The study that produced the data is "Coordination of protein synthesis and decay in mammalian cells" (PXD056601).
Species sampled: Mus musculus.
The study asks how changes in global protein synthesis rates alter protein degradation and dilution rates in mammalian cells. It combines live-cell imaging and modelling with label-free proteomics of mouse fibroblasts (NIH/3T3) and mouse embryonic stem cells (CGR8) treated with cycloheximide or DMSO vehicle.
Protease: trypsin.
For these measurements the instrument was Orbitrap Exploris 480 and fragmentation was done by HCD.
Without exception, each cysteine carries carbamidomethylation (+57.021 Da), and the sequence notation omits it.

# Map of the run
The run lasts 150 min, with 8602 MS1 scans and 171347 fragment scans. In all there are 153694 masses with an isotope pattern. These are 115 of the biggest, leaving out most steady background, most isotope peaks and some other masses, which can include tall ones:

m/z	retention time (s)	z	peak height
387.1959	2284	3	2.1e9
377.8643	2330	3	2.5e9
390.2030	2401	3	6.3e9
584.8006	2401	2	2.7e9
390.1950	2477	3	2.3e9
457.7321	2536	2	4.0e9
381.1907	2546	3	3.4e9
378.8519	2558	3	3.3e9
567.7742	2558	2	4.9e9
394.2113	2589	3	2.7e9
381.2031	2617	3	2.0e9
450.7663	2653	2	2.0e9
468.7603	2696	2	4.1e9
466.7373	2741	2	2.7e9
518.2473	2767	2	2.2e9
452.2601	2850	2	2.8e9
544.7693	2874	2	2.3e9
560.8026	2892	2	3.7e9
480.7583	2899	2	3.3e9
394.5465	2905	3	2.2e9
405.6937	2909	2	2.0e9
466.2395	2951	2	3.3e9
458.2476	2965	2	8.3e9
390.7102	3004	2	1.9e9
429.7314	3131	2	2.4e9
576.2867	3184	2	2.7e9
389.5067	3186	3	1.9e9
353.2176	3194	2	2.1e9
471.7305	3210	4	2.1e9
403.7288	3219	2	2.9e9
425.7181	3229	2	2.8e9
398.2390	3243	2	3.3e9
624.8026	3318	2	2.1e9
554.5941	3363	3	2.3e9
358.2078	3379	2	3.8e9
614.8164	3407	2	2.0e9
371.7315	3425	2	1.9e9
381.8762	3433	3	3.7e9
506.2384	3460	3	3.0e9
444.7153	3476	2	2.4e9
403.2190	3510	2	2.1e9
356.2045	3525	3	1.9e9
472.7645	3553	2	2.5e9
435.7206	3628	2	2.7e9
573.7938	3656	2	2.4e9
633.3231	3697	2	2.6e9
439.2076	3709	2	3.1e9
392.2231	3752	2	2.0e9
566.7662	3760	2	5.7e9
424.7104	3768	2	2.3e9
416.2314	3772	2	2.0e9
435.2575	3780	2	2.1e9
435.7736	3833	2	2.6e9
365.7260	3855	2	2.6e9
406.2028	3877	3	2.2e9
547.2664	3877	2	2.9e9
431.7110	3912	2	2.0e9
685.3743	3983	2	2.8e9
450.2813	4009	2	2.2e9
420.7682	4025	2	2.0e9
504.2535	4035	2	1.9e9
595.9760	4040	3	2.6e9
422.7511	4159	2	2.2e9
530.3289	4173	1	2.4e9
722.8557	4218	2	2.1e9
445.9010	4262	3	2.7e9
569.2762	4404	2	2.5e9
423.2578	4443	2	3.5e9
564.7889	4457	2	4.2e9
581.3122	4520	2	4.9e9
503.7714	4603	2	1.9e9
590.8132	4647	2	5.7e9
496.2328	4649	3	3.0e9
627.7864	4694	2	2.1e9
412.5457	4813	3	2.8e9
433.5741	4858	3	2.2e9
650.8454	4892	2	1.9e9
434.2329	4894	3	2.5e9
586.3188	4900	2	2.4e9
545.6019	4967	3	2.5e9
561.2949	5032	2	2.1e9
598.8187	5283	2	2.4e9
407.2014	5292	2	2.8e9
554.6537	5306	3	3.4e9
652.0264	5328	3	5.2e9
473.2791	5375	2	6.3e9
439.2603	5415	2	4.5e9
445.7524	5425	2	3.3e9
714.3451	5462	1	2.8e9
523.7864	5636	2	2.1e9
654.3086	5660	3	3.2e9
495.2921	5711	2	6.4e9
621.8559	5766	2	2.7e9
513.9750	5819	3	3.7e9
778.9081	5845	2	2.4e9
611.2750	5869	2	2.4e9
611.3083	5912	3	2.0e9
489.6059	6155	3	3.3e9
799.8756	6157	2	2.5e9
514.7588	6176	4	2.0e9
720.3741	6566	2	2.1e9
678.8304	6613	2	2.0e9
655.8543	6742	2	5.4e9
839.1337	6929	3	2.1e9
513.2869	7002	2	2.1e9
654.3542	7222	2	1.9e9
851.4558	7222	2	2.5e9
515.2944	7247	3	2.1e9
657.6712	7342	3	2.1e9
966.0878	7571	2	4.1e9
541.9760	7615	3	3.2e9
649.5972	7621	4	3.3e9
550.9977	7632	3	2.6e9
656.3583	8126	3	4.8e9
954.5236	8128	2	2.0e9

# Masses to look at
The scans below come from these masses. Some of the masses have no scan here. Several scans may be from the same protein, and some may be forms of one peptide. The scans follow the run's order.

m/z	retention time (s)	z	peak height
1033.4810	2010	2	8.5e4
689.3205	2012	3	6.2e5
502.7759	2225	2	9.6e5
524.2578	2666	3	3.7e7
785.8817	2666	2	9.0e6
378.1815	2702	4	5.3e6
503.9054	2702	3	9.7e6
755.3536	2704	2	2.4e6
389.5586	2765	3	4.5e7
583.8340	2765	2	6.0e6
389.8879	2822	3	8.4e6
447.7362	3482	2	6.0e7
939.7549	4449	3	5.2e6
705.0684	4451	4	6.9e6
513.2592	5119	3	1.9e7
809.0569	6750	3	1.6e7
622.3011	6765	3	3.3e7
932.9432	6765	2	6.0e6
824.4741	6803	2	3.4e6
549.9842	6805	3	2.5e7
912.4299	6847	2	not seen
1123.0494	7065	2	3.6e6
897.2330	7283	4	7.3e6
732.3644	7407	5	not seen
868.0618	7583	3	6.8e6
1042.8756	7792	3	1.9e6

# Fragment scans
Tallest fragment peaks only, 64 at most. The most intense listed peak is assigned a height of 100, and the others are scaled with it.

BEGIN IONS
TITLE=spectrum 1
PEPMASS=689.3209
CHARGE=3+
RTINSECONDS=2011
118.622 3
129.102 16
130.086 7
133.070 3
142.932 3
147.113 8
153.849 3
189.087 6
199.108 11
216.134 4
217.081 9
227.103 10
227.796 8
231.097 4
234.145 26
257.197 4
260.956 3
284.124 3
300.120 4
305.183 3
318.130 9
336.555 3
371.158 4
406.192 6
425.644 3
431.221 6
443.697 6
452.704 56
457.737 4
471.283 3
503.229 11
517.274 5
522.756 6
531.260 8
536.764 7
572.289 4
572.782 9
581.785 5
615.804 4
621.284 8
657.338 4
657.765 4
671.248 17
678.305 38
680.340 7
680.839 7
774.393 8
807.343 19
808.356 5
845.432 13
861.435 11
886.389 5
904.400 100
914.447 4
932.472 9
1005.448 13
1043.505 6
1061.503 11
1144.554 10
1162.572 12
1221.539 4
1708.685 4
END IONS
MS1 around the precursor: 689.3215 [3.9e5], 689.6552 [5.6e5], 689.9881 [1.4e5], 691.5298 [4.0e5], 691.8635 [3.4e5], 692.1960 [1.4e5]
Candidate peptides:
1. KKEESTAASETPEGSQGDSK (firm)
Source protein: Histone lysine acetyltransferase CREBBP (Crebbp, P45481)
Fragment annotation: 129.102 [b2++]; 130.086 [y1-NH3]; 147.113 [y1]; 189.087 [int(ST)]; 199.108 [int(TP)]; 216.134 [y2-H2O]; 217.081 [int(ES)]; 227.103 [int(PE)]; 231.097 [int(ET)]; 234.145 [y2]; 257.197 [b2]; 284.124 [int(PEG)]; 300.120 [int(EST-H2O)]; 318.130 [int(EST)]; 371.158 [int(PEGS)]; 406.192 [y4]; 443.697 [y9-H2O++]; 452.704 [y9++]; 457.737 [b9-H2O++]; 503.229 [y10++]; 531.260 [b10++]; 572.782 [b11-H2O++]; 581.785 [b11++]; 621.284 [y6]; 678.305 [y7]; 774.393 [b7]; 807.343 [y8]; 845.432 [b8]; 886.389 [y9-H2O]; 904.400 [y9]; 914.447 [b9-H2O]; 932.472 [b9]; 1005.448 [y10]; 1043.505 [b10-H2O]; 1061.503 [b10]; 1144.554 [b11-H2O]; 1162.572 [b11]; 1221.539 [y12]

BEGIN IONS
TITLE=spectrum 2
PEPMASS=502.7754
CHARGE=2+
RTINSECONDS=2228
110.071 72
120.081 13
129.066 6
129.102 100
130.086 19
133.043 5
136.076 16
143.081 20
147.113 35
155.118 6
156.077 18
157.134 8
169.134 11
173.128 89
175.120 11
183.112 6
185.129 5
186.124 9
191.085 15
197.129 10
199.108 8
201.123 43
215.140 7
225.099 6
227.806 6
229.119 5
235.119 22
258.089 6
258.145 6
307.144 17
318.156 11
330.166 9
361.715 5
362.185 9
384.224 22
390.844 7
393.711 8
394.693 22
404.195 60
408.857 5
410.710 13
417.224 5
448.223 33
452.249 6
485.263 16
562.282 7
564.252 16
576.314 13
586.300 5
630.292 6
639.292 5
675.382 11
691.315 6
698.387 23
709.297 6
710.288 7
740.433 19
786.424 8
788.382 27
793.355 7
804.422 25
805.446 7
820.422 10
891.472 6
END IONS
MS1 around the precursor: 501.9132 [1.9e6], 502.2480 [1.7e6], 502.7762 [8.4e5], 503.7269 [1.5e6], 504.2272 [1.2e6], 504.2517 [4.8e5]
Candidate peptides:
1. TVEVKPGM[Oxidation]K (firm)
Source protein: Histone lysine acetyltransferase CREBBP (Crebbp, P45481) (or a close relative)
Fragment annotation: 129.102 [y1-H2O]; 130.086 [y1-NH3]; 147.113 [y1]; 173.128 [a2]; 183.112 [b2-H2O]; 201.123 [b2]; 330.166 [b3]; 384.224 [y4-CH4SO]; 393.711 [y7-H2O++]; 448.223 [y4]; 452.249 [y8++]; 576.314 [y5]; 675.382 [y6]; 740.433 [y7-CH4SO]; 786.424 [y7-H2O]; 804.422 [y7]

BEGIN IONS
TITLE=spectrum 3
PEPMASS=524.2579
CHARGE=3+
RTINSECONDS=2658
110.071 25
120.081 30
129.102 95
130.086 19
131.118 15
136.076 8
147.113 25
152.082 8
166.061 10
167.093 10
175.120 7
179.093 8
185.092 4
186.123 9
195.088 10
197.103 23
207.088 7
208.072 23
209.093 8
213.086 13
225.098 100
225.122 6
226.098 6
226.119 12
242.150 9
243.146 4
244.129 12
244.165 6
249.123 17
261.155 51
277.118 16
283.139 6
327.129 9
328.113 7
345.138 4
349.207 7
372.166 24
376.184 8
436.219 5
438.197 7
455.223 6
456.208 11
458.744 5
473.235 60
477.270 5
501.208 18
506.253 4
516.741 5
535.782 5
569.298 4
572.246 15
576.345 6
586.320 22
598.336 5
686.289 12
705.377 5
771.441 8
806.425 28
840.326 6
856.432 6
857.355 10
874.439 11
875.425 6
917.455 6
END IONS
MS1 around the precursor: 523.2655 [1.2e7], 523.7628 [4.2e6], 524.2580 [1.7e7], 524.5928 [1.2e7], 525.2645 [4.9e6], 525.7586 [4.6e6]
Candidate peptides:
1. SHFEANNGKLPDNK (firm)
Source protein: Leucine--tRNA ligase, cytoplasmic (Lars1, Q8BMJ2)
Fragment annotation: 110.071 [imm H]; 120.081 [imm F]; 129.102 [y1-H2O]; 130.086 [y1-NH3]; 147.113 [y1]; 185.092 [int(PD-CO)]; 186.123 [int(GK)]; 197.103 [a2]; 207.088 [b2-H2O]; 213.086 [int(PD)]; 225.098 [b2]; 243.146 [y2-H2O]; 244.129 [y2-NH3]; 249.123 [int(FE-CO)]; 261.155 [y2]; 277.118 [int(FE)]; 327.129 [int(PDN)]; 372.166 [b3]; 376.184 [y3]; 455.223 [y4-H2O]; 456.208 [y4-NH3]; 473.235 [y4]; 501.208 [b4]; 535.782 [y10++]; 569.298 [y5-NH3]; 572.246 [b5]; 586.320 [y5]; 686.289 [b6]; 771.441 [y7]; 840.326 [b8-NH3]; 857.355 [b8]

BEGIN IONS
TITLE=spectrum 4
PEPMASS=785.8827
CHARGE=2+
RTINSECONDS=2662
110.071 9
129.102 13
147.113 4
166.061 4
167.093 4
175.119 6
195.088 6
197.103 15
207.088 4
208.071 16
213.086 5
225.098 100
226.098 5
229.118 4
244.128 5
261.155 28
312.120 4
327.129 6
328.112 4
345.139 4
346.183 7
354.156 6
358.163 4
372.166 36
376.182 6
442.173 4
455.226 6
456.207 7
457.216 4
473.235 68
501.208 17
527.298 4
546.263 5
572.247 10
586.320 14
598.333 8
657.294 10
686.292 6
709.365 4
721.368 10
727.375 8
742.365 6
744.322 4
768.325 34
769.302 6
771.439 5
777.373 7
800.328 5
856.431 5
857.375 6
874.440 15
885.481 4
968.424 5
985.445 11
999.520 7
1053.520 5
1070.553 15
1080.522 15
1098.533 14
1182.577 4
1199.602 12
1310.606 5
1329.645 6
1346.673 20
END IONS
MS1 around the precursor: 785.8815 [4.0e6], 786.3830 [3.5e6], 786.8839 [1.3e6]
Same neutral mass as scan 3, at another charge and at about the same time. The peaks in common include that scan's b5, b6, y1, y2, y3, y4, y5 and y7.
Candidate peptides:
1. SHFEANNGKLPDNK (firm)
Source protein: Leucine--tRNA ligase, cytoplasmic (Lars1, Q8BMJ2)
Fragment annotation: 110.071 [imm H]; 129.102 [y1-H2O]; 147.113 [y1]; 197.103 [a2]; 207.088 [b2-H2O]; 213.086 [int(PD)]; 225.098 [b2]; 244.128 [y2-NH3]; 261.155 [y2]; 327.129 [int(PDN)]; 354.156 [b3-H2O]; 372.166 [b3]; 376.182 [y3]; 455.226 [y4-H2O]; 456.207 [y4-NH3]; 473.235 [y4]; 501.208 [b4]; 572.247 [b5]; 586.320 [y5]; 686.292 [b6]; 742.365 [y13++]; 771.439 [y7]; 777.373 [parent-NH3++]; 800.328 [b7]; 885.481 [y8]; 968.424 [b9-NH3]; 985.445 [b9]; 999.520 [y9]; 1053.520 [y10-NH3]; 1070.553 [y10]; 1080.522 [b10-H2O]; 1098.533 [b10]; 1182.577 [y11-NH3]; 1199.602 [y11]; 1310.606 [b12]; 1329.645 [y12-NH3]; 1346.673 [y12]

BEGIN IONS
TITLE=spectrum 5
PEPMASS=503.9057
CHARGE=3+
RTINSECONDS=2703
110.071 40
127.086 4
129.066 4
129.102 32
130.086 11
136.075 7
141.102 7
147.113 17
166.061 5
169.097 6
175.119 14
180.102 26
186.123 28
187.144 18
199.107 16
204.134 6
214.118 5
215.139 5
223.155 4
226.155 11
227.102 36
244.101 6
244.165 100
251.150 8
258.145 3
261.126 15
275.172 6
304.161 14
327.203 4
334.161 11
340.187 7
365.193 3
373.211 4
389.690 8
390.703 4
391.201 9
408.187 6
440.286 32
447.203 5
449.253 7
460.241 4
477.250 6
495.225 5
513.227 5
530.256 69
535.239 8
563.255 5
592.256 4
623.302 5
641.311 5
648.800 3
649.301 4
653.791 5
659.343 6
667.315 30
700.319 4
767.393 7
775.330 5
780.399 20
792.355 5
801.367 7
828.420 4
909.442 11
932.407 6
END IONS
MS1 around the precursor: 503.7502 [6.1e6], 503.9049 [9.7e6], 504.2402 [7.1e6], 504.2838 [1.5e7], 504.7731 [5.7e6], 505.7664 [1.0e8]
Candidate peptides:
1. NVLNHMTHCQAGK (firm)
Source protein: Histone lysine acetyltransferase CREBBP (Crebbp, P45481)
Fragment annotation: 110.071 [imm H]; 129.102 [y1-H2O]; 130.086 [y1-NH3]; 147.113 [y1]; 186.123 [a2]; 204.134 [y2]; 214.118 [b2]; 258.145 [y3-NH3]; 275.172 [y3]; 327.203 [b3]; 365.193 [int(LNH)]; 535.239 [y9++]; 563.255 [y5]; 592.256 [y10++]; 648.800 [y11++]; 649.301 [y11++ 13C]; 653.791 [b11++]; 700.319 [y6]; 801.367 [y7]; 932.407 [y8]

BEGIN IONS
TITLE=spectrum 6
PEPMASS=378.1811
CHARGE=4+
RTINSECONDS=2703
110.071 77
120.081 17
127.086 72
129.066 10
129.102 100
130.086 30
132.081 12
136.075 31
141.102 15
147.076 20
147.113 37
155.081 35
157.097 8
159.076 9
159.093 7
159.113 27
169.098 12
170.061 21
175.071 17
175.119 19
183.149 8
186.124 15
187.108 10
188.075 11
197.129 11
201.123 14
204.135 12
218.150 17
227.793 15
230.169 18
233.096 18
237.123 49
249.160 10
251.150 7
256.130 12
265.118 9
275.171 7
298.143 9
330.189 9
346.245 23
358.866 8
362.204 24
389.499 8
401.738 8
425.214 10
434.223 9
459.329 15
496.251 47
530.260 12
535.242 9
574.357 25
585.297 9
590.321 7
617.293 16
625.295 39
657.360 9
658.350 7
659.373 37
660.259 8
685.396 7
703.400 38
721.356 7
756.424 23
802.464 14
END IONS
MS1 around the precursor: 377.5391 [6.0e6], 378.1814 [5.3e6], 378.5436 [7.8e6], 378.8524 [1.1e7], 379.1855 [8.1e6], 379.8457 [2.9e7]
The same neutral mass as scan 5, at another charge and at about the same time. Shared peaks include scan 5's y1, y2, y3 and y9++.
Candidate peptides:
1. NVLNHMTHCQAGK (good)
Source protein: Histone lysine acetyltransferase CREBBP (Crebbp, P45481)
Fragment annotation: 110.071 [imm H]; 129.102 [y1-H2O]; 130.086 [y1-NH3]; 147.113 [y1]; 186.124 [a2]; 187.108 [y2-NH3]; 204.135 [y2]; 275.171 [y3]; 535.242 [y9++]
Further peaks fit a co-eluting peptide: GPSSVEDIKAK [z=3] - 155.081 [b2]; 218.150 [y2]; 346.245 [y3]; 459.329 [y4]; 574.357 [y5]; 703.400 [y6]; 802.464 [y7]

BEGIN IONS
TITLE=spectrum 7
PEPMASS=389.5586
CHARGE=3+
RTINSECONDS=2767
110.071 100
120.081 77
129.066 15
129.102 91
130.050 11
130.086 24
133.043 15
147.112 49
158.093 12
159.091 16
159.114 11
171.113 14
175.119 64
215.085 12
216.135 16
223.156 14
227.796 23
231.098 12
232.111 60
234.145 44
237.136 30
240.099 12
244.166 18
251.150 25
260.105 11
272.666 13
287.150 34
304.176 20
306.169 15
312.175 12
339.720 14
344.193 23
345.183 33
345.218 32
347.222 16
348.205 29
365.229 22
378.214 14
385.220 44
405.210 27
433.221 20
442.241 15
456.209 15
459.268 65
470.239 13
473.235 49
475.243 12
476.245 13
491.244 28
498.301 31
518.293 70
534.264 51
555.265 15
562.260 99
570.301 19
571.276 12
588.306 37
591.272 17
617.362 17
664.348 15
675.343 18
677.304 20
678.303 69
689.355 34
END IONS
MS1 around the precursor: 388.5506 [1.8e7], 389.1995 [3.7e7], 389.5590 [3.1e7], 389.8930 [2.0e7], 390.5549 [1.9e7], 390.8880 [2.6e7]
Candidate peptides:
1. KVHLTENGLR (firm)
Source protein: Leucine--tRNA ligase, cytoplasmic (Lars1, Q8BMJ2)
Fragment annotation: 110.071 [imm H]; 158.093 [y1-NH3]; 175.119 [y1]; 345.183 [y6++]; 347.222 [b3-H2O]; 348.205 [b3-NH3]; 365.229 [b3]; 442.241 [y4-NH3]; 459.268 [y4]; 570.301 [y5-H2O]; 571.276 [y5-NH3]; 588.306 [y5]; 689.355 [y6]

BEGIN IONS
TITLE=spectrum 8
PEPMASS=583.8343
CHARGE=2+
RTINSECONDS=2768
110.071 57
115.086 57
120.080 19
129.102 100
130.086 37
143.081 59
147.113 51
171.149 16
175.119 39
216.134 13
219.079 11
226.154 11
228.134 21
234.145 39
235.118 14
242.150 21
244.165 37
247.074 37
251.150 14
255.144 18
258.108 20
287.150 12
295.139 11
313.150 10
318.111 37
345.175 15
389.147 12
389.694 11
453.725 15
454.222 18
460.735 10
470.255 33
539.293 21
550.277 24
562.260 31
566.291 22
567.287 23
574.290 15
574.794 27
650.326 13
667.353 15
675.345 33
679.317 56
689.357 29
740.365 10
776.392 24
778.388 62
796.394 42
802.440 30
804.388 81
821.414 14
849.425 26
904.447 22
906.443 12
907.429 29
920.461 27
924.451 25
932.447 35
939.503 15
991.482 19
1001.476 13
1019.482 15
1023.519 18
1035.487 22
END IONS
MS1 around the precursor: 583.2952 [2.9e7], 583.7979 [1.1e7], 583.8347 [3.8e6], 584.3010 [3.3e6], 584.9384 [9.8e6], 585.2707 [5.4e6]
Candidate peptides:
1. KVHLTENGLR (good)
Source protein: Leucine--tRNA ligase, cytoplasmic (Lars1, Q8BMJ2)
Fragment annotation: 110.071 [imm H]; 175.119 [y1]; 470.255 [y8++]; 689.357 [y6]; 802.440 [y7]; 939.503 [y8]
Further peaks fit a co-eluting peptide: FREELEQSK [z=2] - 147.113 [y1]; 234.145 [y2]; 562.260 [b4]; 675.345 [b5]; 804.388 [b6]; 932.447 [b7]; 1019.482 [b8]

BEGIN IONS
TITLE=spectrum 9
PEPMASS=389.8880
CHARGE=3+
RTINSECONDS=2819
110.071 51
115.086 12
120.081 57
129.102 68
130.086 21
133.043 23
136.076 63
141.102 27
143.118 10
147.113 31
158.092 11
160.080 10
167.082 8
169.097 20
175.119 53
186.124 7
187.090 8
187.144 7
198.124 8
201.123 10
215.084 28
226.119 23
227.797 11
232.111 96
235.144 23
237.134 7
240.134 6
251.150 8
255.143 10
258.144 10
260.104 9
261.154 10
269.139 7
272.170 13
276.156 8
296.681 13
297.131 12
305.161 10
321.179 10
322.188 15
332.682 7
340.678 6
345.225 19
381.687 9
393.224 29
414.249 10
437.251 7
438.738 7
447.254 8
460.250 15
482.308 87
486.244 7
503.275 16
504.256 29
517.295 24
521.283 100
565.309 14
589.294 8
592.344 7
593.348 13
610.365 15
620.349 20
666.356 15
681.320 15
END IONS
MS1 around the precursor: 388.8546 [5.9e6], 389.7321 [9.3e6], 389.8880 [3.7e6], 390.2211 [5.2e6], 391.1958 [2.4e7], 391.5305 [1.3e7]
Against scan 7, the neutral mass is about 0.99 Da heavier. Shared peaks include scan 7's y1. Shifted by that mass: that scan's y4 to 460.250, y5 to 589.294.
Candidate peptides:
1. KVHLTEN[Deamidated]GLR (fair)
Source protein: Leucine--tRNA ligase, cytoplasmic (Lars1, Q8BMJ2), if the peptide is right
Fragment annotation: 110.071 [imm H]; 158.092 [y1-NH3]; 175.119 [y1]; 345.225 [y3]; 460.250 [y4]; 589.294 [y5]

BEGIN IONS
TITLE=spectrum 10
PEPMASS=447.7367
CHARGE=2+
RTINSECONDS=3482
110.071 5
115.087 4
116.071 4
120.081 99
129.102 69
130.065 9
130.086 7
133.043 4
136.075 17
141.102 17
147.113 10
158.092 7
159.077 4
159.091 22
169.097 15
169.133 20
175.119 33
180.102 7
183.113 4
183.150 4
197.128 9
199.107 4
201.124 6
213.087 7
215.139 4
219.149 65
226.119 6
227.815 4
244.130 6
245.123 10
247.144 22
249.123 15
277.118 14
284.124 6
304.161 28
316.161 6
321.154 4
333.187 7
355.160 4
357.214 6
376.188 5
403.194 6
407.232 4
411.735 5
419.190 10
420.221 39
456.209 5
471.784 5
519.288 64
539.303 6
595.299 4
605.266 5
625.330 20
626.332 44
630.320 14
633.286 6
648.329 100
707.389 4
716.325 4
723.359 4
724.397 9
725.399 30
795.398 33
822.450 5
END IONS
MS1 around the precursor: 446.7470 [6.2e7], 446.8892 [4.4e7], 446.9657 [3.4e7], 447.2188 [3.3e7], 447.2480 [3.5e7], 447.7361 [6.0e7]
Candidate peptides:
1. VFEVSASR (firm)
Source protein: Leucine--tRNA ligase, cytoplasmic (Lars1, Q8BMJ2)
Fragment annotation: 120.081 [imm F]; 158.092 [y1-NH3]; 159.077 [int(SA)]; 175.119 [y1]; 219.149 [a2]; 245.123 [y2-NH3]; 247.144 [b2]; 249.123 [int(FE-CO)]; 277.118 [int(FE)]; 316.161 [y3-NH3]; 333.187 [y3]; 376.188 [b3]; 403.194 [y4-NH3]; 420.221 [y4]; 519.288 [y5]; 630.320 [y6-H2O]; 648.329 [y6]; 795.398 [y7]

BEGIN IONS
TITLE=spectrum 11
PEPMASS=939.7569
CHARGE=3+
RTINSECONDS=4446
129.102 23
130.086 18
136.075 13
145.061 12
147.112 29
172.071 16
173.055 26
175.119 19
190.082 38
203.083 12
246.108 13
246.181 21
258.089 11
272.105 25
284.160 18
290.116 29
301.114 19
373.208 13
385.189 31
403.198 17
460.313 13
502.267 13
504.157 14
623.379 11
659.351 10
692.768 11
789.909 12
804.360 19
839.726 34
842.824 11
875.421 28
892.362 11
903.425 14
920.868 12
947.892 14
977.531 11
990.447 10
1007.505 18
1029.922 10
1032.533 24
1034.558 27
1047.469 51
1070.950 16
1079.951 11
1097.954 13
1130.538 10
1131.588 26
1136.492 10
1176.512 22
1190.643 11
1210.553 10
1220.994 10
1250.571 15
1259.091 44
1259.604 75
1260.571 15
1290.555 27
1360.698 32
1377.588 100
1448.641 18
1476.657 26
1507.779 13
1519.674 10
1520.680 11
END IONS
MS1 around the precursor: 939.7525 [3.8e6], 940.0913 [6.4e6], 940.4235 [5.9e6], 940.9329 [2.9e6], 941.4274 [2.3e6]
Candidate peptides:
1. DGQPCMDHDRQTGEGVGPQEYTLVK (firm)
Source protein: Leucine--tRNA ligase, cytoplasmic (Lars1, Q8BMJ2)
Fragment annotation: 129.102 [y1-H2O]; 130.086 [y1-NH3]; 136.075 [imm Y]; 145.061 [a2]; 147.112 [y1]; 173.055 [b2]; 246.181 [y2]; 301.114 [b3]; 460.313 [y4]; 504.157 [int(PCMD)]; 623.379 [y5]; 839.726 [y22+++]; 842.824 [b15++]; 892.362 [b16++]; 920.868 [b17++]; 977.531 [y8]; 1007.505 [y18++]; 1034.558 [y9]; 1097.954 [b20++]; 1130.538 [y20++]; 1190.643 [y11]; 1210.553 [y21++]; 1220.994 [b22-H2O++]; 1250.571 [y22-NH3++]; 1259.091 [y22++]

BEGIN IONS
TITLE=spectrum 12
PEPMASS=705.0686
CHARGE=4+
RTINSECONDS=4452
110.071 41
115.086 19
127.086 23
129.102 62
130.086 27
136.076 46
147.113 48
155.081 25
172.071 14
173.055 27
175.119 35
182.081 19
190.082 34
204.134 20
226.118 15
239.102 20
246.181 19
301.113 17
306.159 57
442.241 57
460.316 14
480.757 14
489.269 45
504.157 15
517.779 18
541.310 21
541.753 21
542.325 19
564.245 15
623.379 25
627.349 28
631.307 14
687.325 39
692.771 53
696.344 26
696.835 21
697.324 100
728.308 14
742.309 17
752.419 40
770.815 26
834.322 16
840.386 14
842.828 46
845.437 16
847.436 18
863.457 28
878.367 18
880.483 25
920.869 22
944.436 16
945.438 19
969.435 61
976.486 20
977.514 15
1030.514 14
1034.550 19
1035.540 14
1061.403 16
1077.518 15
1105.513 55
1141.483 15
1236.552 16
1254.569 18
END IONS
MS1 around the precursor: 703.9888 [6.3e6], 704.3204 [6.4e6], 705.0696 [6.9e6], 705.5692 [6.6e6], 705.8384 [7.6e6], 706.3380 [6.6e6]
Same neutral mass as scan 11, in a different charge state and at about the same time. Shared peaks include that scan's b3, b15++, b17++, y1, y2, y4, y5 and y9.
Candidate peptides:
1. DGQPCMDHDRQTGEGVGPQEYTLVK (good)
Source protein: Leucine--tRNA ligase, cytoplasmic (Lars1, Q8BMJ2)
Fragment annotation: 110.071 [imm H]; 129.102 [y1-H2O]; 130.086 [y1-NH3]; 136.076 [imm Y]; 147.113 [y1]; 173.055 [b2]; 246.181 [y2]; 301.113 [b3]; 460.316 [y4]; 480.757 [y8-NH3++]; 489.269 [y8++]; 504.157 [int(PCMD)]; 517.779 [y9++]; 623.379 [y5]; 752.419 [y6]; 842.828 [b15++]; 863.457 [y7-NH3]; 880.483 [y7]; 920.869 [b17++]; 1034.550 [y9]

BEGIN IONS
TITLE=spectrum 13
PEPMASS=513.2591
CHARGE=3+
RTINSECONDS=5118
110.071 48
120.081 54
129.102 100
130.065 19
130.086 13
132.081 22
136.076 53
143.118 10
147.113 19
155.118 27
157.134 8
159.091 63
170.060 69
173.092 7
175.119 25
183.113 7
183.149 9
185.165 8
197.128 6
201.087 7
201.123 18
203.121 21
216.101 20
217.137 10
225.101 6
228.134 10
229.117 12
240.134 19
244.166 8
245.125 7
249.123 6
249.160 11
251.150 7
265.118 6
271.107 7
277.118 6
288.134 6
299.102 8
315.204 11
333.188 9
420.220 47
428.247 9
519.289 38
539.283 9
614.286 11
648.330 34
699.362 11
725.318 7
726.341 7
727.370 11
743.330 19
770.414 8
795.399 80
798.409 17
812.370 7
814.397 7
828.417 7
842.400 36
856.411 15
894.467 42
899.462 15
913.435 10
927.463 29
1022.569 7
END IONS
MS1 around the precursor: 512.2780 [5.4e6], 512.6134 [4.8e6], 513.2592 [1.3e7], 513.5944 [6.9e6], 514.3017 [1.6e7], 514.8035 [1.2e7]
Relative to scan 10, the neutral mass is about 643.30 Da heavier. Shared peaks include that scan's y1, y3, y4, y5, y6 and y7.
Candidate peptides:
1. WEAEKVFEVSASR (firm)
Source protein: Leucine--tRNA ligase, cytoplasmic (Lars1, Q8BMJ2)
Fragment annotation: 120.081 [imm F]; 159.091 [imm W]; 175.119 [y1]; 245.125 [y2-NH3]; 288.134 [a2]; 333.188 [y3]; 420.220 [y4]; 428.247 [int(AEKV)]; 519.289 [y5]; 648.330 [y6]; 726.341 [b6-NH3]; 795.399 [y7]; 894.467 [y8]; 1022.569 [y9]

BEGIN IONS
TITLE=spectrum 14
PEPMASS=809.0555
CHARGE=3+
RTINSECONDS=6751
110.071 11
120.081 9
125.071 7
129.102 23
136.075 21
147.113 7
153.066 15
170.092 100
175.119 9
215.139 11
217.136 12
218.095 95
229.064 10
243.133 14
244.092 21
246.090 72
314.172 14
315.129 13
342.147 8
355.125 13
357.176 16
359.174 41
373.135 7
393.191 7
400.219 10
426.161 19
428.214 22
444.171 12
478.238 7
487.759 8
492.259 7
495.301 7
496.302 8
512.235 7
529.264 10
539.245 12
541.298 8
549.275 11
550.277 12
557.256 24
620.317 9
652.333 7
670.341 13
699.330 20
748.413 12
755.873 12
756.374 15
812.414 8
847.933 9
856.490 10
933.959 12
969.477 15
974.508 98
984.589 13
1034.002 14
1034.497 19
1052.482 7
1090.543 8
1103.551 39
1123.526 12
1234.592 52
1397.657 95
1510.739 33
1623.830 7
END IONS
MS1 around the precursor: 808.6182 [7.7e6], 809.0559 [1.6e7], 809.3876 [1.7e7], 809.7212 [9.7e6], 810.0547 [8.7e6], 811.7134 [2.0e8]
Candidate peptides:
1. NMIEAGDALIYMEPEKQVMSR (firm)
Source protein: a variant or close relative of Leucine--tRNA ligase, cytoplasmic (Lars1, Q8BMJ2)
Fragment annotation: 136.075 [imm Y]; 175.119 [y1]; 215.139 [int(IE-CO)]; 218.095 [a2]; 229.064 [b2-NH3]; 243.133 [int(IE)]; 244.092 [int(AGD)]; 246.090 [b2]; 314.172 [int(IEA)]; 315.129 [int(AGDA)]; 342.147 [b3-NH3]; 357.176 [int(GDAL)]; 359.174 [b3]; 373.135 [int(EAGD)]; 393.191 [y3]; 487.759 [y8++]; 492.259 [y4]; 620.317 [y5]; 699.330 [y11++]; 748.413 [y6]; 755.873 [y12++]; 756.374 [y12++ 13C]; 812.414 [y13++]; 847.933 [y14++]; 933.959 [y16++]; 969.477 [y17++]; 974.508 [y8]; 1034.002 [y18++]; 1034.497 [y18++ 13C]; 1090.543 [y19++]; 1103.551 [y9]; 1234.592 [y10]; 1397.657 [y11]; 1510.739 [y12]; 1623.830 [y13]

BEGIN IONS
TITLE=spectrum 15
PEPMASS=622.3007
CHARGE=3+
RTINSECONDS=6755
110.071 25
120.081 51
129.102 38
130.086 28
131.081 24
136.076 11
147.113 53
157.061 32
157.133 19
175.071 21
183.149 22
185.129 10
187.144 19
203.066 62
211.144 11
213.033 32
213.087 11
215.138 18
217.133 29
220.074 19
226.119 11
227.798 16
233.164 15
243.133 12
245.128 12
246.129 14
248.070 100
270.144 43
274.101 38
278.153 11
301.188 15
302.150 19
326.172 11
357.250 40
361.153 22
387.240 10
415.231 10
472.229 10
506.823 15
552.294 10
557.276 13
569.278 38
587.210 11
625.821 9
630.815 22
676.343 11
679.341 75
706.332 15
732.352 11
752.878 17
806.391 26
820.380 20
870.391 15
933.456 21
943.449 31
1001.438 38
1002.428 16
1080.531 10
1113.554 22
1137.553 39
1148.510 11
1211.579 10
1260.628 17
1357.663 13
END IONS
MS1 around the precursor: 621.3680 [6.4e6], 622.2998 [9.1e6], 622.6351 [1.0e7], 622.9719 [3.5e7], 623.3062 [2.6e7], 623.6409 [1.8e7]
Candidate peptides:
1. SCLFPFGLHCTGMPIK (firm)
Source protein: Leucine--tRNA ligase, cytoplasmic (Lars1, Q8BMJ2)
Fragment annotation: 110.071 [imm H]; 120.081 [imm F]; 129.102 [y1-H2O]; 130.086 [y1-NH3]; 147.113 [y1]; 220.074 [a2]; 248.070 [b2]; 302.150 [int(PFG)]; 357.250 [y3]; 361.153 [b3]; 415.231 [int(PFGL)]; 472.229 [y8++]; 552.294 [int(PFGLH)]; 557.276 [y10++]; 630.815 [y11++]; 679.341 [y12++]; 752.878 [y13++]; 806.391 [y7]; 943.449 [y8]; 1113.554 [y10]; 1260.628 [y11]; 1357.663 [y12]
Further peaks fit a co-eluting peptide: SDALETLGFLNHYQMK [z=3] - 203.066 [b2]; 274.101 [b3]; 278.153 [y2]; 569.278 [y4]; 706.332 [y5]; 820.380 [y6]; 933.456 [y7]; 1080.531 [y8]; 1137.553 [y9]

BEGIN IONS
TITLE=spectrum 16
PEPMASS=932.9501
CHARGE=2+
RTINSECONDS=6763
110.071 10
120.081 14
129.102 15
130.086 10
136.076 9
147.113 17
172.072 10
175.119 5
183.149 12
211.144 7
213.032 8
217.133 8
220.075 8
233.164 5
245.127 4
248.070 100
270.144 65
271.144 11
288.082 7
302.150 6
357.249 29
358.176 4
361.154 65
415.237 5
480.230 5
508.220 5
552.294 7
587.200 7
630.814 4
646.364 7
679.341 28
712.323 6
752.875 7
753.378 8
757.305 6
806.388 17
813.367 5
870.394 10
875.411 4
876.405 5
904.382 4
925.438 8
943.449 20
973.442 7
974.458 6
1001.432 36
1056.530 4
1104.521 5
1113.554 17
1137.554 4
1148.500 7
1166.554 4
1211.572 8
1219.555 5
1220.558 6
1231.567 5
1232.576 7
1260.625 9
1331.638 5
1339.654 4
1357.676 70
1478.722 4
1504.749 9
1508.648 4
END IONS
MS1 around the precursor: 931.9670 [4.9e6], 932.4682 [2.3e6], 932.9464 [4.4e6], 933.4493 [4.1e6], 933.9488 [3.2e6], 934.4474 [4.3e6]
Same neutral mass as scan 15, at another charge and at about the same time. The peaks in common include that scan's y7, y8, y10, y11, y11++, y12, y12++ and y13++.
Candidate peptides:
1. SCLFPFGLHCTGMPIK (firm)
Source protein: Leucine--tRNA ligase, cytoplasmic (Lars1, Q8BMJ2)
Fragment annotation: 110.071 [imm H]; 120.081 [imm F]; 129.102 [y1-H2O]; 130.086 [y1-NH3]; 147.113 [y1]; 183.149 [int(PI-CO)]; 211.144 [int(PI)]; 217.133 [int(FP-CO)]; 220.075 [a2]; 245.127 [int(FP)]; 248.070 [b2]; 302.150 [int(PFG)]; 357.249 [y3]; 361.154 [b3]; 415.237 [int(PFGL)]; 480.230 [a4]; 508.220 [b4]; 552.294 [int(PFGLH)]; 630.814 [y11++]; 646.364 [y6]; 679.341 [y12++]; 712.323 [int(PFGLHC)]; 752.875 [y13++]; 753.378 [y13++ 13C]; 806.388 [y7]; 925.438 [y8-H2O]; 943.449 [y8]; 1056.530 [y9]; 1113.554 [y10]; 1260.625 [y11]; 1339.654 [y12-H2O]; 1357.676 [y12]; 1504.749 [y13]; 1508.648 [b13]

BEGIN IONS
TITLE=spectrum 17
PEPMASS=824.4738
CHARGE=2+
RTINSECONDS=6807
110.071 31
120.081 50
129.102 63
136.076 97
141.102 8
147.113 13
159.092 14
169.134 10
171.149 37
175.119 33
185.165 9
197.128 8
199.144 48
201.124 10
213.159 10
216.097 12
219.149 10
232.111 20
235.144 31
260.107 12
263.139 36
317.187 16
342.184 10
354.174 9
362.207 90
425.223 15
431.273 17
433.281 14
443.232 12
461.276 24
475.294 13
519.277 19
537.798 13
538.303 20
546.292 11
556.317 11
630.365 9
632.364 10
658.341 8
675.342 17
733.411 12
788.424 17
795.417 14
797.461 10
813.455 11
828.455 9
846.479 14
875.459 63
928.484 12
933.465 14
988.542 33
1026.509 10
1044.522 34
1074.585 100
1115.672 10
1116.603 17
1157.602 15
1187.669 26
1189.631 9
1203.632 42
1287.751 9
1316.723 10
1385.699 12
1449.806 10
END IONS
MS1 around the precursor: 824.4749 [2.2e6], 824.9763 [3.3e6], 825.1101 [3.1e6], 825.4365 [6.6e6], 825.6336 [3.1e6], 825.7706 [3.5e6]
Candidate peptides:
1. VVYVLPMLTIKEDK (firm)
Source protein: Leucine--tRNA ligase, cytoplasmic (Lars1, Q8BMJ2)
Fragment annotation: 129.102 [y1-H2O]; 136.076 [imm Y]; 147.113 [y1]; 171.149 [a2]; 199.144 [b2]; 342.184 [int(LPM)]; 362.207 [b3]; 433.281 [a4]; 443.232 [int(PMLT)]; 461.276 [b4]; 475.294 [int(VYVL)]; 519.277 [y4]; 537.798 [y9++]; 556.317 [int(PMLTI)]; 632.364 [y5]; 733.411 [y6]; 1074.585 [y9]; 1187.669 [y10]; 1449.806 [y12]

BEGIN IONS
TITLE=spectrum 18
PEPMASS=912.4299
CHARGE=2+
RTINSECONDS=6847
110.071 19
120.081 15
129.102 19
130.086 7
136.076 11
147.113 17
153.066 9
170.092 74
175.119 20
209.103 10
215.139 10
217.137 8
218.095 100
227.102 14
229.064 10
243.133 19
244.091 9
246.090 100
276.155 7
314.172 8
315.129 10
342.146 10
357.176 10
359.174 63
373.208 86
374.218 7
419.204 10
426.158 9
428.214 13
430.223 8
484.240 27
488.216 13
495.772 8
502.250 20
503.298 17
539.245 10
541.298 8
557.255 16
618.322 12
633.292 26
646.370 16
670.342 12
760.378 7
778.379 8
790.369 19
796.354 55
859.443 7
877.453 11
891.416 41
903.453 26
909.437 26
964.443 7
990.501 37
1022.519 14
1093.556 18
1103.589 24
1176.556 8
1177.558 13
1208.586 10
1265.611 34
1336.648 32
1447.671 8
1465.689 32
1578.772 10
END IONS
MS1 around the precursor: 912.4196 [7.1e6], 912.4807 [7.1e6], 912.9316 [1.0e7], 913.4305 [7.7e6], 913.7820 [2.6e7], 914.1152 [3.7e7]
Against scan 14, this peptide measures about 601.30 Da lighter. The peaks in common include scan 14's b2 and b3. Moved by the same mass: scan 14's y6 to 147.113 (y1 here), y8 to 373.208 (y3 here), y9 to 502.250 (y4 here), y10 to 633.292 (y5 here), y11 to 796.354 (y6 here).
Candidate peptides:
1. NMIEAGDALIYMEPEK (firm)
Source protein: a variant or close relative of Leucine--tRNA ligase, cytoplasmic (Lars1, Q8BMJ2)
Fragment annotation: 129.102 [y1-H2O]; 130.086 [y1-NH3]; 136.076 [imm Y]; 147.113 [y1]; 215.139 [int(IE-CO)]; 218.095 [a2]; 227.102 [int(EP)]; 229.064 [b2-NH3]; 243.133 [int(IE)]; 244.091 [int(AGD)]; 246.090 [b2]; 276.155 [y2]; 314.172 [int(IEA)]; 315.129 [int(AGDA)]; 342.146 [b3-NH3]; 357.176 [int(GDAL)]; 359.174 [b3]; 373.208 [y3]; 484.240 [y4-H2O]; 488.216 [b4]; 502.250 [y4]; 633.292 [y5]; 796.354 [y6]; 909.437 [y7]; 1022.519 [y8]; 1093.556 [y9]; 1208.586 [y10]; 1265.611 [y11]; 1336.648 [y12]; 1447.671 [y13-H2O]; 1465.689 [y13]; 1578.772 [y14]
Further peaks fit a co-eluting peptide: RFDEILEASDGIMVAR [z=2] - 175.119 [y1]; 419.204 [b3]; 646.370 [y6]; 903.453 [b7]; 1176.556 [b10]

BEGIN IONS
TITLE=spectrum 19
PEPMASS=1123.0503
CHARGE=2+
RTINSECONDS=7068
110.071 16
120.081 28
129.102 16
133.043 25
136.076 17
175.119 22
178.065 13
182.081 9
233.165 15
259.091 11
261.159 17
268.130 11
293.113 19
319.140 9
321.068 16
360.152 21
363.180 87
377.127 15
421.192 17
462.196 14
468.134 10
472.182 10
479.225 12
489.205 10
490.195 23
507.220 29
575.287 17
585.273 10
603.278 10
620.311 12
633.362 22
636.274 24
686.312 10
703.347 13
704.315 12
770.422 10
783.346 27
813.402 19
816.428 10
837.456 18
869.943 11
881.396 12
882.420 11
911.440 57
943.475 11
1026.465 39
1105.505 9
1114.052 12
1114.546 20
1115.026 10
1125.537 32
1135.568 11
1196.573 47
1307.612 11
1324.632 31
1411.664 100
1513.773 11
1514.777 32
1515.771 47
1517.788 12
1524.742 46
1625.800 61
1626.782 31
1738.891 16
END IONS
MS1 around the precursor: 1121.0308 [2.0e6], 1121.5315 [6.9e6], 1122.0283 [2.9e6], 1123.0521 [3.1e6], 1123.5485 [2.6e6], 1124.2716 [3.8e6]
Candidate peptides:
1. STGNFLTLSQAVDKFSADGMR (firm)
Source protein: Leucine--tRNA ligase, cytoplasmic (Lars1, Q8BMJ2)
Fragment annotation: 120.081 [imm F]; 175.119 [y1]; 233.165 [int(FL-CO)]; 261.159 [int(FL)]; 319.140 [int(GNF)]; 360.152 [b4]; 363.180 [y3]; 479.225 [a5]; 489.205 [b5-H2O]; 490.195 [b5-NH3]; 507.220 [b5]; 603.278 [b6-NH3]; 636.274 [y6]; 703.347 [b7-H2O]; 783.346 [y7]; 813.402 [y15++]; 816.428 [b8-H2O]; 869.943 [y16++]; 911.440 [y8]; 943.475 [y17++]; 1026.465 [y9]; 1114.052 [parent-H2O++]; 1114.546 [parent-NH3++]; 1125.537 [y10]; 1196.573 [y11]; 1307.612 [y12-NH3]; 1324.632 [y12]; 1411.664 [y13]; 1524.742 [y14]; 1625.800 [y15]; 1738.891 [y16]

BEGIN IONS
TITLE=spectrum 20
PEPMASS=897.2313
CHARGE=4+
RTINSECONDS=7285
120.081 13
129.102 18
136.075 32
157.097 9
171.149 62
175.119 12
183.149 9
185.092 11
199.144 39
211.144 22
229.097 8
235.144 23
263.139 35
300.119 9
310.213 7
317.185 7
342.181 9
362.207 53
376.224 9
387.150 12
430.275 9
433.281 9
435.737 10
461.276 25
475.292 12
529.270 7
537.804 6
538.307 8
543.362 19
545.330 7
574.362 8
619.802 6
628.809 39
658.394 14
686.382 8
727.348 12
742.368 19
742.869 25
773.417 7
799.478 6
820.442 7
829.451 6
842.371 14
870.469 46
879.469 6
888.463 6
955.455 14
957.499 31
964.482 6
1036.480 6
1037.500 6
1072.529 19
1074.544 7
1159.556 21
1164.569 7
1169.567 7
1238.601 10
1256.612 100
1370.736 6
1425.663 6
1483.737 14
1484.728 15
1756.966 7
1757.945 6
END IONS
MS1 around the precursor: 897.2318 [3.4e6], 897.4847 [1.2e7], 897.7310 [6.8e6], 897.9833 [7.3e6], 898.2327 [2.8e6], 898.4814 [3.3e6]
Compared with scan 17, the neutral mass is about 1937.96 Da heavier. Recurring here: that scan's b2, b3 and b4.
Candidate peptides:
1. VVYVLPMLTIKEDKGTGVVTSVPSDSPDDLAALR (good)
Source protein: Leucine--tRNA ligase, cytoplasmic (Lars1, Q8BMJ2)
Fragment annotation: 129.102 [int(GV-CO)]; 136.075 [imm Y]; 157.097 [int(GV)]; 171.149 [a2]; 175.119 [y1]; 183.149 [int(LP-CO)]; 185.092 [int(PS)]; 199.144 [b2]; 211.144 [int(LP)]; 235.144 [int(VY-CO)]; 263.139 [int(VY)]; 300.119 [int(PSD)]; 310.213 [int(VLP)]; 362.207 [b3]; 376.224 [int(YVL)]; 387.150 [int(PSDS)]; 430.275 [y4]; 433.281 [a4]; 435.737 [y8++]; 461.276 [b4]; 475.292 [int(VYVL)]; 543.362 [y5]; 574.362 [b5]; 619.802 [y12-H2O++]; 628.809 [y12++]; 658.394 [y6]; 773.417 [y7]; 870.469 [y8]; 957.499 [y9]; 1072.529 [y10]; 1159.556 [y11]; 1238.601 [y12-H2O]; 1256.612 [y12]

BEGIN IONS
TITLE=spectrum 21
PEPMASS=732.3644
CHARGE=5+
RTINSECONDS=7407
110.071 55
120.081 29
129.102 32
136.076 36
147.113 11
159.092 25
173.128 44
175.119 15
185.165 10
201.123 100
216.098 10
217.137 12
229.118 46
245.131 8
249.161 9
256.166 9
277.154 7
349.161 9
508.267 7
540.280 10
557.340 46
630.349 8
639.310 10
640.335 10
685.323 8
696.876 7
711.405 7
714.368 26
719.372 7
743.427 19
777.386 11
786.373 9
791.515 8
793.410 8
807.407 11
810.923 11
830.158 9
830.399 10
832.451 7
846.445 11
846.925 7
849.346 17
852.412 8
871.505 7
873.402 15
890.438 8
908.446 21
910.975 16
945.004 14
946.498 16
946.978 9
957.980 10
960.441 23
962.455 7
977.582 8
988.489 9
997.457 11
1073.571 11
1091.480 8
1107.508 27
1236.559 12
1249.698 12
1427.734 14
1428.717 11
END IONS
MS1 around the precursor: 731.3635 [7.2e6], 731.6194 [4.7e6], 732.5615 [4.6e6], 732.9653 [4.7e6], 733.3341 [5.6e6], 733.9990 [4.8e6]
Candidate peptides:
1. DLIPNHLSYYIYNHVAMWPEQSDKWPVSVR (good)
Source protein: Leucine--tRNA ligase, cytoplasmic (Lars1, Q8BMJ2)
Fragment annotation: 110.071 [imm H]; 136.076 [imm Y]; 159.092 [imm W]; 175.119 [y1]; 201.123 [a2]; 216.098 [int(QS)]; 229.118 [b2]; 249.161 [int(YI-CO)]; 277.154 [int(YI)]; 349.161 [int(PNH)]; 557.340 [y5]; 714.368 [y12++]; 743.427 [y6]; 807.407 [y13++]; 908.446 [y15++]; 957.980 [y16++]; 1073.571 [y9]; 1427.734 [y12]

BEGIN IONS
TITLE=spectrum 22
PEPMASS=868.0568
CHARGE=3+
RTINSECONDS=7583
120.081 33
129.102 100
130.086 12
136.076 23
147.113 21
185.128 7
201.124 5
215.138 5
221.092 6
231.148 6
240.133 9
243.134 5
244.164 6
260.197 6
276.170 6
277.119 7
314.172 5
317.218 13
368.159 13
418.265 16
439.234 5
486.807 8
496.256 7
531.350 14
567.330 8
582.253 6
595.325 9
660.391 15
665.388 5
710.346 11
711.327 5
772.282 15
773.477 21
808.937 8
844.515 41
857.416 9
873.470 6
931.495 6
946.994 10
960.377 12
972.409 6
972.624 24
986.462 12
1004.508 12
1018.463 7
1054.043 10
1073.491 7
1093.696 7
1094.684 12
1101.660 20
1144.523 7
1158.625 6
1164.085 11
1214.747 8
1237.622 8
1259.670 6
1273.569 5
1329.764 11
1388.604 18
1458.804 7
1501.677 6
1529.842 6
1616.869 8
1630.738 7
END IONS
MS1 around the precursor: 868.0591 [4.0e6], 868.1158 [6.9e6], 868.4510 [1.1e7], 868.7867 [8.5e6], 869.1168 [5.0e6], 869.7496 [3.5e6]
Candidate peptides:
1. CAQYWPQQEEKEMVFDDTGLK (speculative)
2. LAEVFEQEIDPVMQ[Deamidated]SLGYCCGR (speculative)
3. LAEVFEQ[Deamidated]EIDPVMQSLGYCCGR (speculative)
Fragment annotation (best match): 120.081 [imm F]; 129.102 [y1-H2O]; 130.086 [y1-NH3]; 136.076 [imm Y]; 147.113 [y1]; 201.124 [y4-NH3++]; 260.197 [y2]; 317.218 [y3]; 418.265 [y4]

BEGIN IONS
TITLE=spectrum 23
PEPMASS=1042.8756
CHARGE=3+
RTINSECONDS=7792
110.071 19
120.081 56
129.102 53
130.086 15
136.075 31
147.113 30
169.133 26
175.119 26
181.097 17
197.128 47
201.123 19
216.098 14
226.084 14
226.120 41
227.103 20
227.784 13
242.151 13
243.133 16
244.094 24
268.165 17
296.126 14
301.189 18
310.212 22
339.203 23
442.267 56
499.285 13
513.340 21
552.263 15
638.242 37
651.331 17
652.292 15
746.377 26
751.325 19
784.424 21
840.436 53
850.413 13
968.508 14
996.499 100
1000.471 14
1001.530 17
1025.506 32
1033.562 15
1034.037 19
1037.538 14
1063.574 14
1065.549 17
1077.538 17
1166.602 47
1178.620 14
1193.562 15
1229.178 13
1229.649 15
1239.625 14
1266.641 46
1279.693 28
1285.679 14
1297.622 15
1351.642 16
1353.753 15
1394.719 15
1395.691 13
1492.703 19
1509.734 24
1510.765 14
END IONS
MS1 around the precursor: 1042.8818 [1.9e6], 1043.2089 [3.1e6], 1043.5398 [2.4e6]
Candidate peptides:
1. QDPESLPFRQPVDPQLLGIPDYFDIVK (good)
Source protein: Histone lysine acetyltransferase CREBBP (Crebbp, P45481) (or a close relative)
Fragment annotation: 120.081 [imm F]; 129.102 [y1-H2O]; 130.086 [y1-NH3]; 136.075 [imm Y]; 147.113 [y1]; 216.098 [a2]; 226.084 [b2-H2O]; 244.094 [b2]; 268.165 [int(GIP)]; 339.203 [int(PQL)]; 638.242 [int(PDYFD)]; 652.292 [b6-H2O]; 746.377 [b13-H2O++]; 751.325 [int(PDYFDI)]; 784.424 [y6]; 996.499 [y8]; 1166.602 [y10]; 1229.178 [y21++]; 1279.693 [y11]; 1285.679 [y22++]; 1394.719 [b12]; 1492.703 [b13-NH3]; 1509.734 [b13]

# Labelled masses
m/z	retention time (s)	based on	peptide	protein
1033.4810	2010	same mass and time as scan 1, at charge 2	KKEESTAASETPEGSQGDSK	Crebbp
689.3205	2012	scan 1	KKEESTAASETPEGSQGDSK	Crebbp
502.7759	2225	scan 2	TVEVKPGM[Oxidation]K	Crebbp (or a close relative)
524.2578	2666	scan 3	SHFEANNGKLPDNK	Lars1
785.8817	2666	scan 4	SHFEANNGKLPDNK	Lars1
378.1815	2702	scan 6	NVLNHMTHCQAGK	Crebbp
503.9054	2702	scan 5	NVLNHMTHCQAGK	Crebbp
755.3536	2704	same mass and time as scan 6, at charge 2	NVLNHMTHCQAGK	Crebbp
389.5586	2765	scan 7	KVHLTENGLR	Lars1
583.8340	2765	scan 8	KVHLTENGLR	Lars1
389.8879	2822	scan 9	KVHLTEN[Deamidated]GLR (uncertain)	Lars1, if the peptide is right
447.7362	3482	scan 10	VFEVSASR	Lars1
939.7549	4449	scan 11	DGQPCMDHDRQTGEGVGPQEYTLVK	Lars1
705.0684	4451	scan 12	DGQPCMDHDRQTGEGVGPQEYTLVK	Lars1
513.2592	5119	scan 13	WEAEKVFEVSASR	Lars1
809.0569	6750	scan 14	NMIEAGDALIYMEPEKQVMSR	a variant or close relative of Lars1
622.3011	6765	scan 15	SCLFPFGLHCTGMPIK	Lars1
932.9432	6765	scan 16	SCLFPFGLHCTGMPIK	Lars1
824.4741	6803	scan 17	VVYVLPMLTIKEDK	Lars1
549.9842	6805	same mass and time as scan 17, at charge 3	VVYVLPMLTIKEDK	Lars1
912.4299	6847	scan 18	NMIEAGDALIYMEPEK	a variant or close relative of Lars1
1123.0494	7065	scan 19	STGNFLTLSQAVDKFSADGMR	Lars1
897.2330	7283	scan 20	VVYVLPMLTIKEDKGTGVVTSVPSDSPDDLAALR	Lars1
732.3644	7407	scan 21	DLIPNHLSYYIYNHVAMWPEQSDKWPVSVR	Lars1
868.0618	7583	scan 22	CAQYWPQQEEKEMVFDDTGLK (only a guess)	-
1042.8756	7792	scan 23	QDPESLPFRQPVDPQLLGIPDYFDIVK	Crebbp (or a close relative)

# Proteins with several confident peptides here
- Scans 1, 2, 5, 6 and 23: 4 peptides of Histone lysine acetyltransferase CREBBP (Crebbp, P45481). These scans cover residues 389-401, 1105-1131, 1369-1377 and 1565-1584 of its 2441 residues. 2 of the peptides could also come from a close relative.
- Scans 3, 4, 7, 8, 10, 11, 12, 13, 14, 15, 16, 17, 18, 19, 20 and 21: 12 peptides of Leucine--tRNA ligase, cytoplasmic (Lars1, Q8BMJ2) or of its close relatives. Scan 9 may belong here too.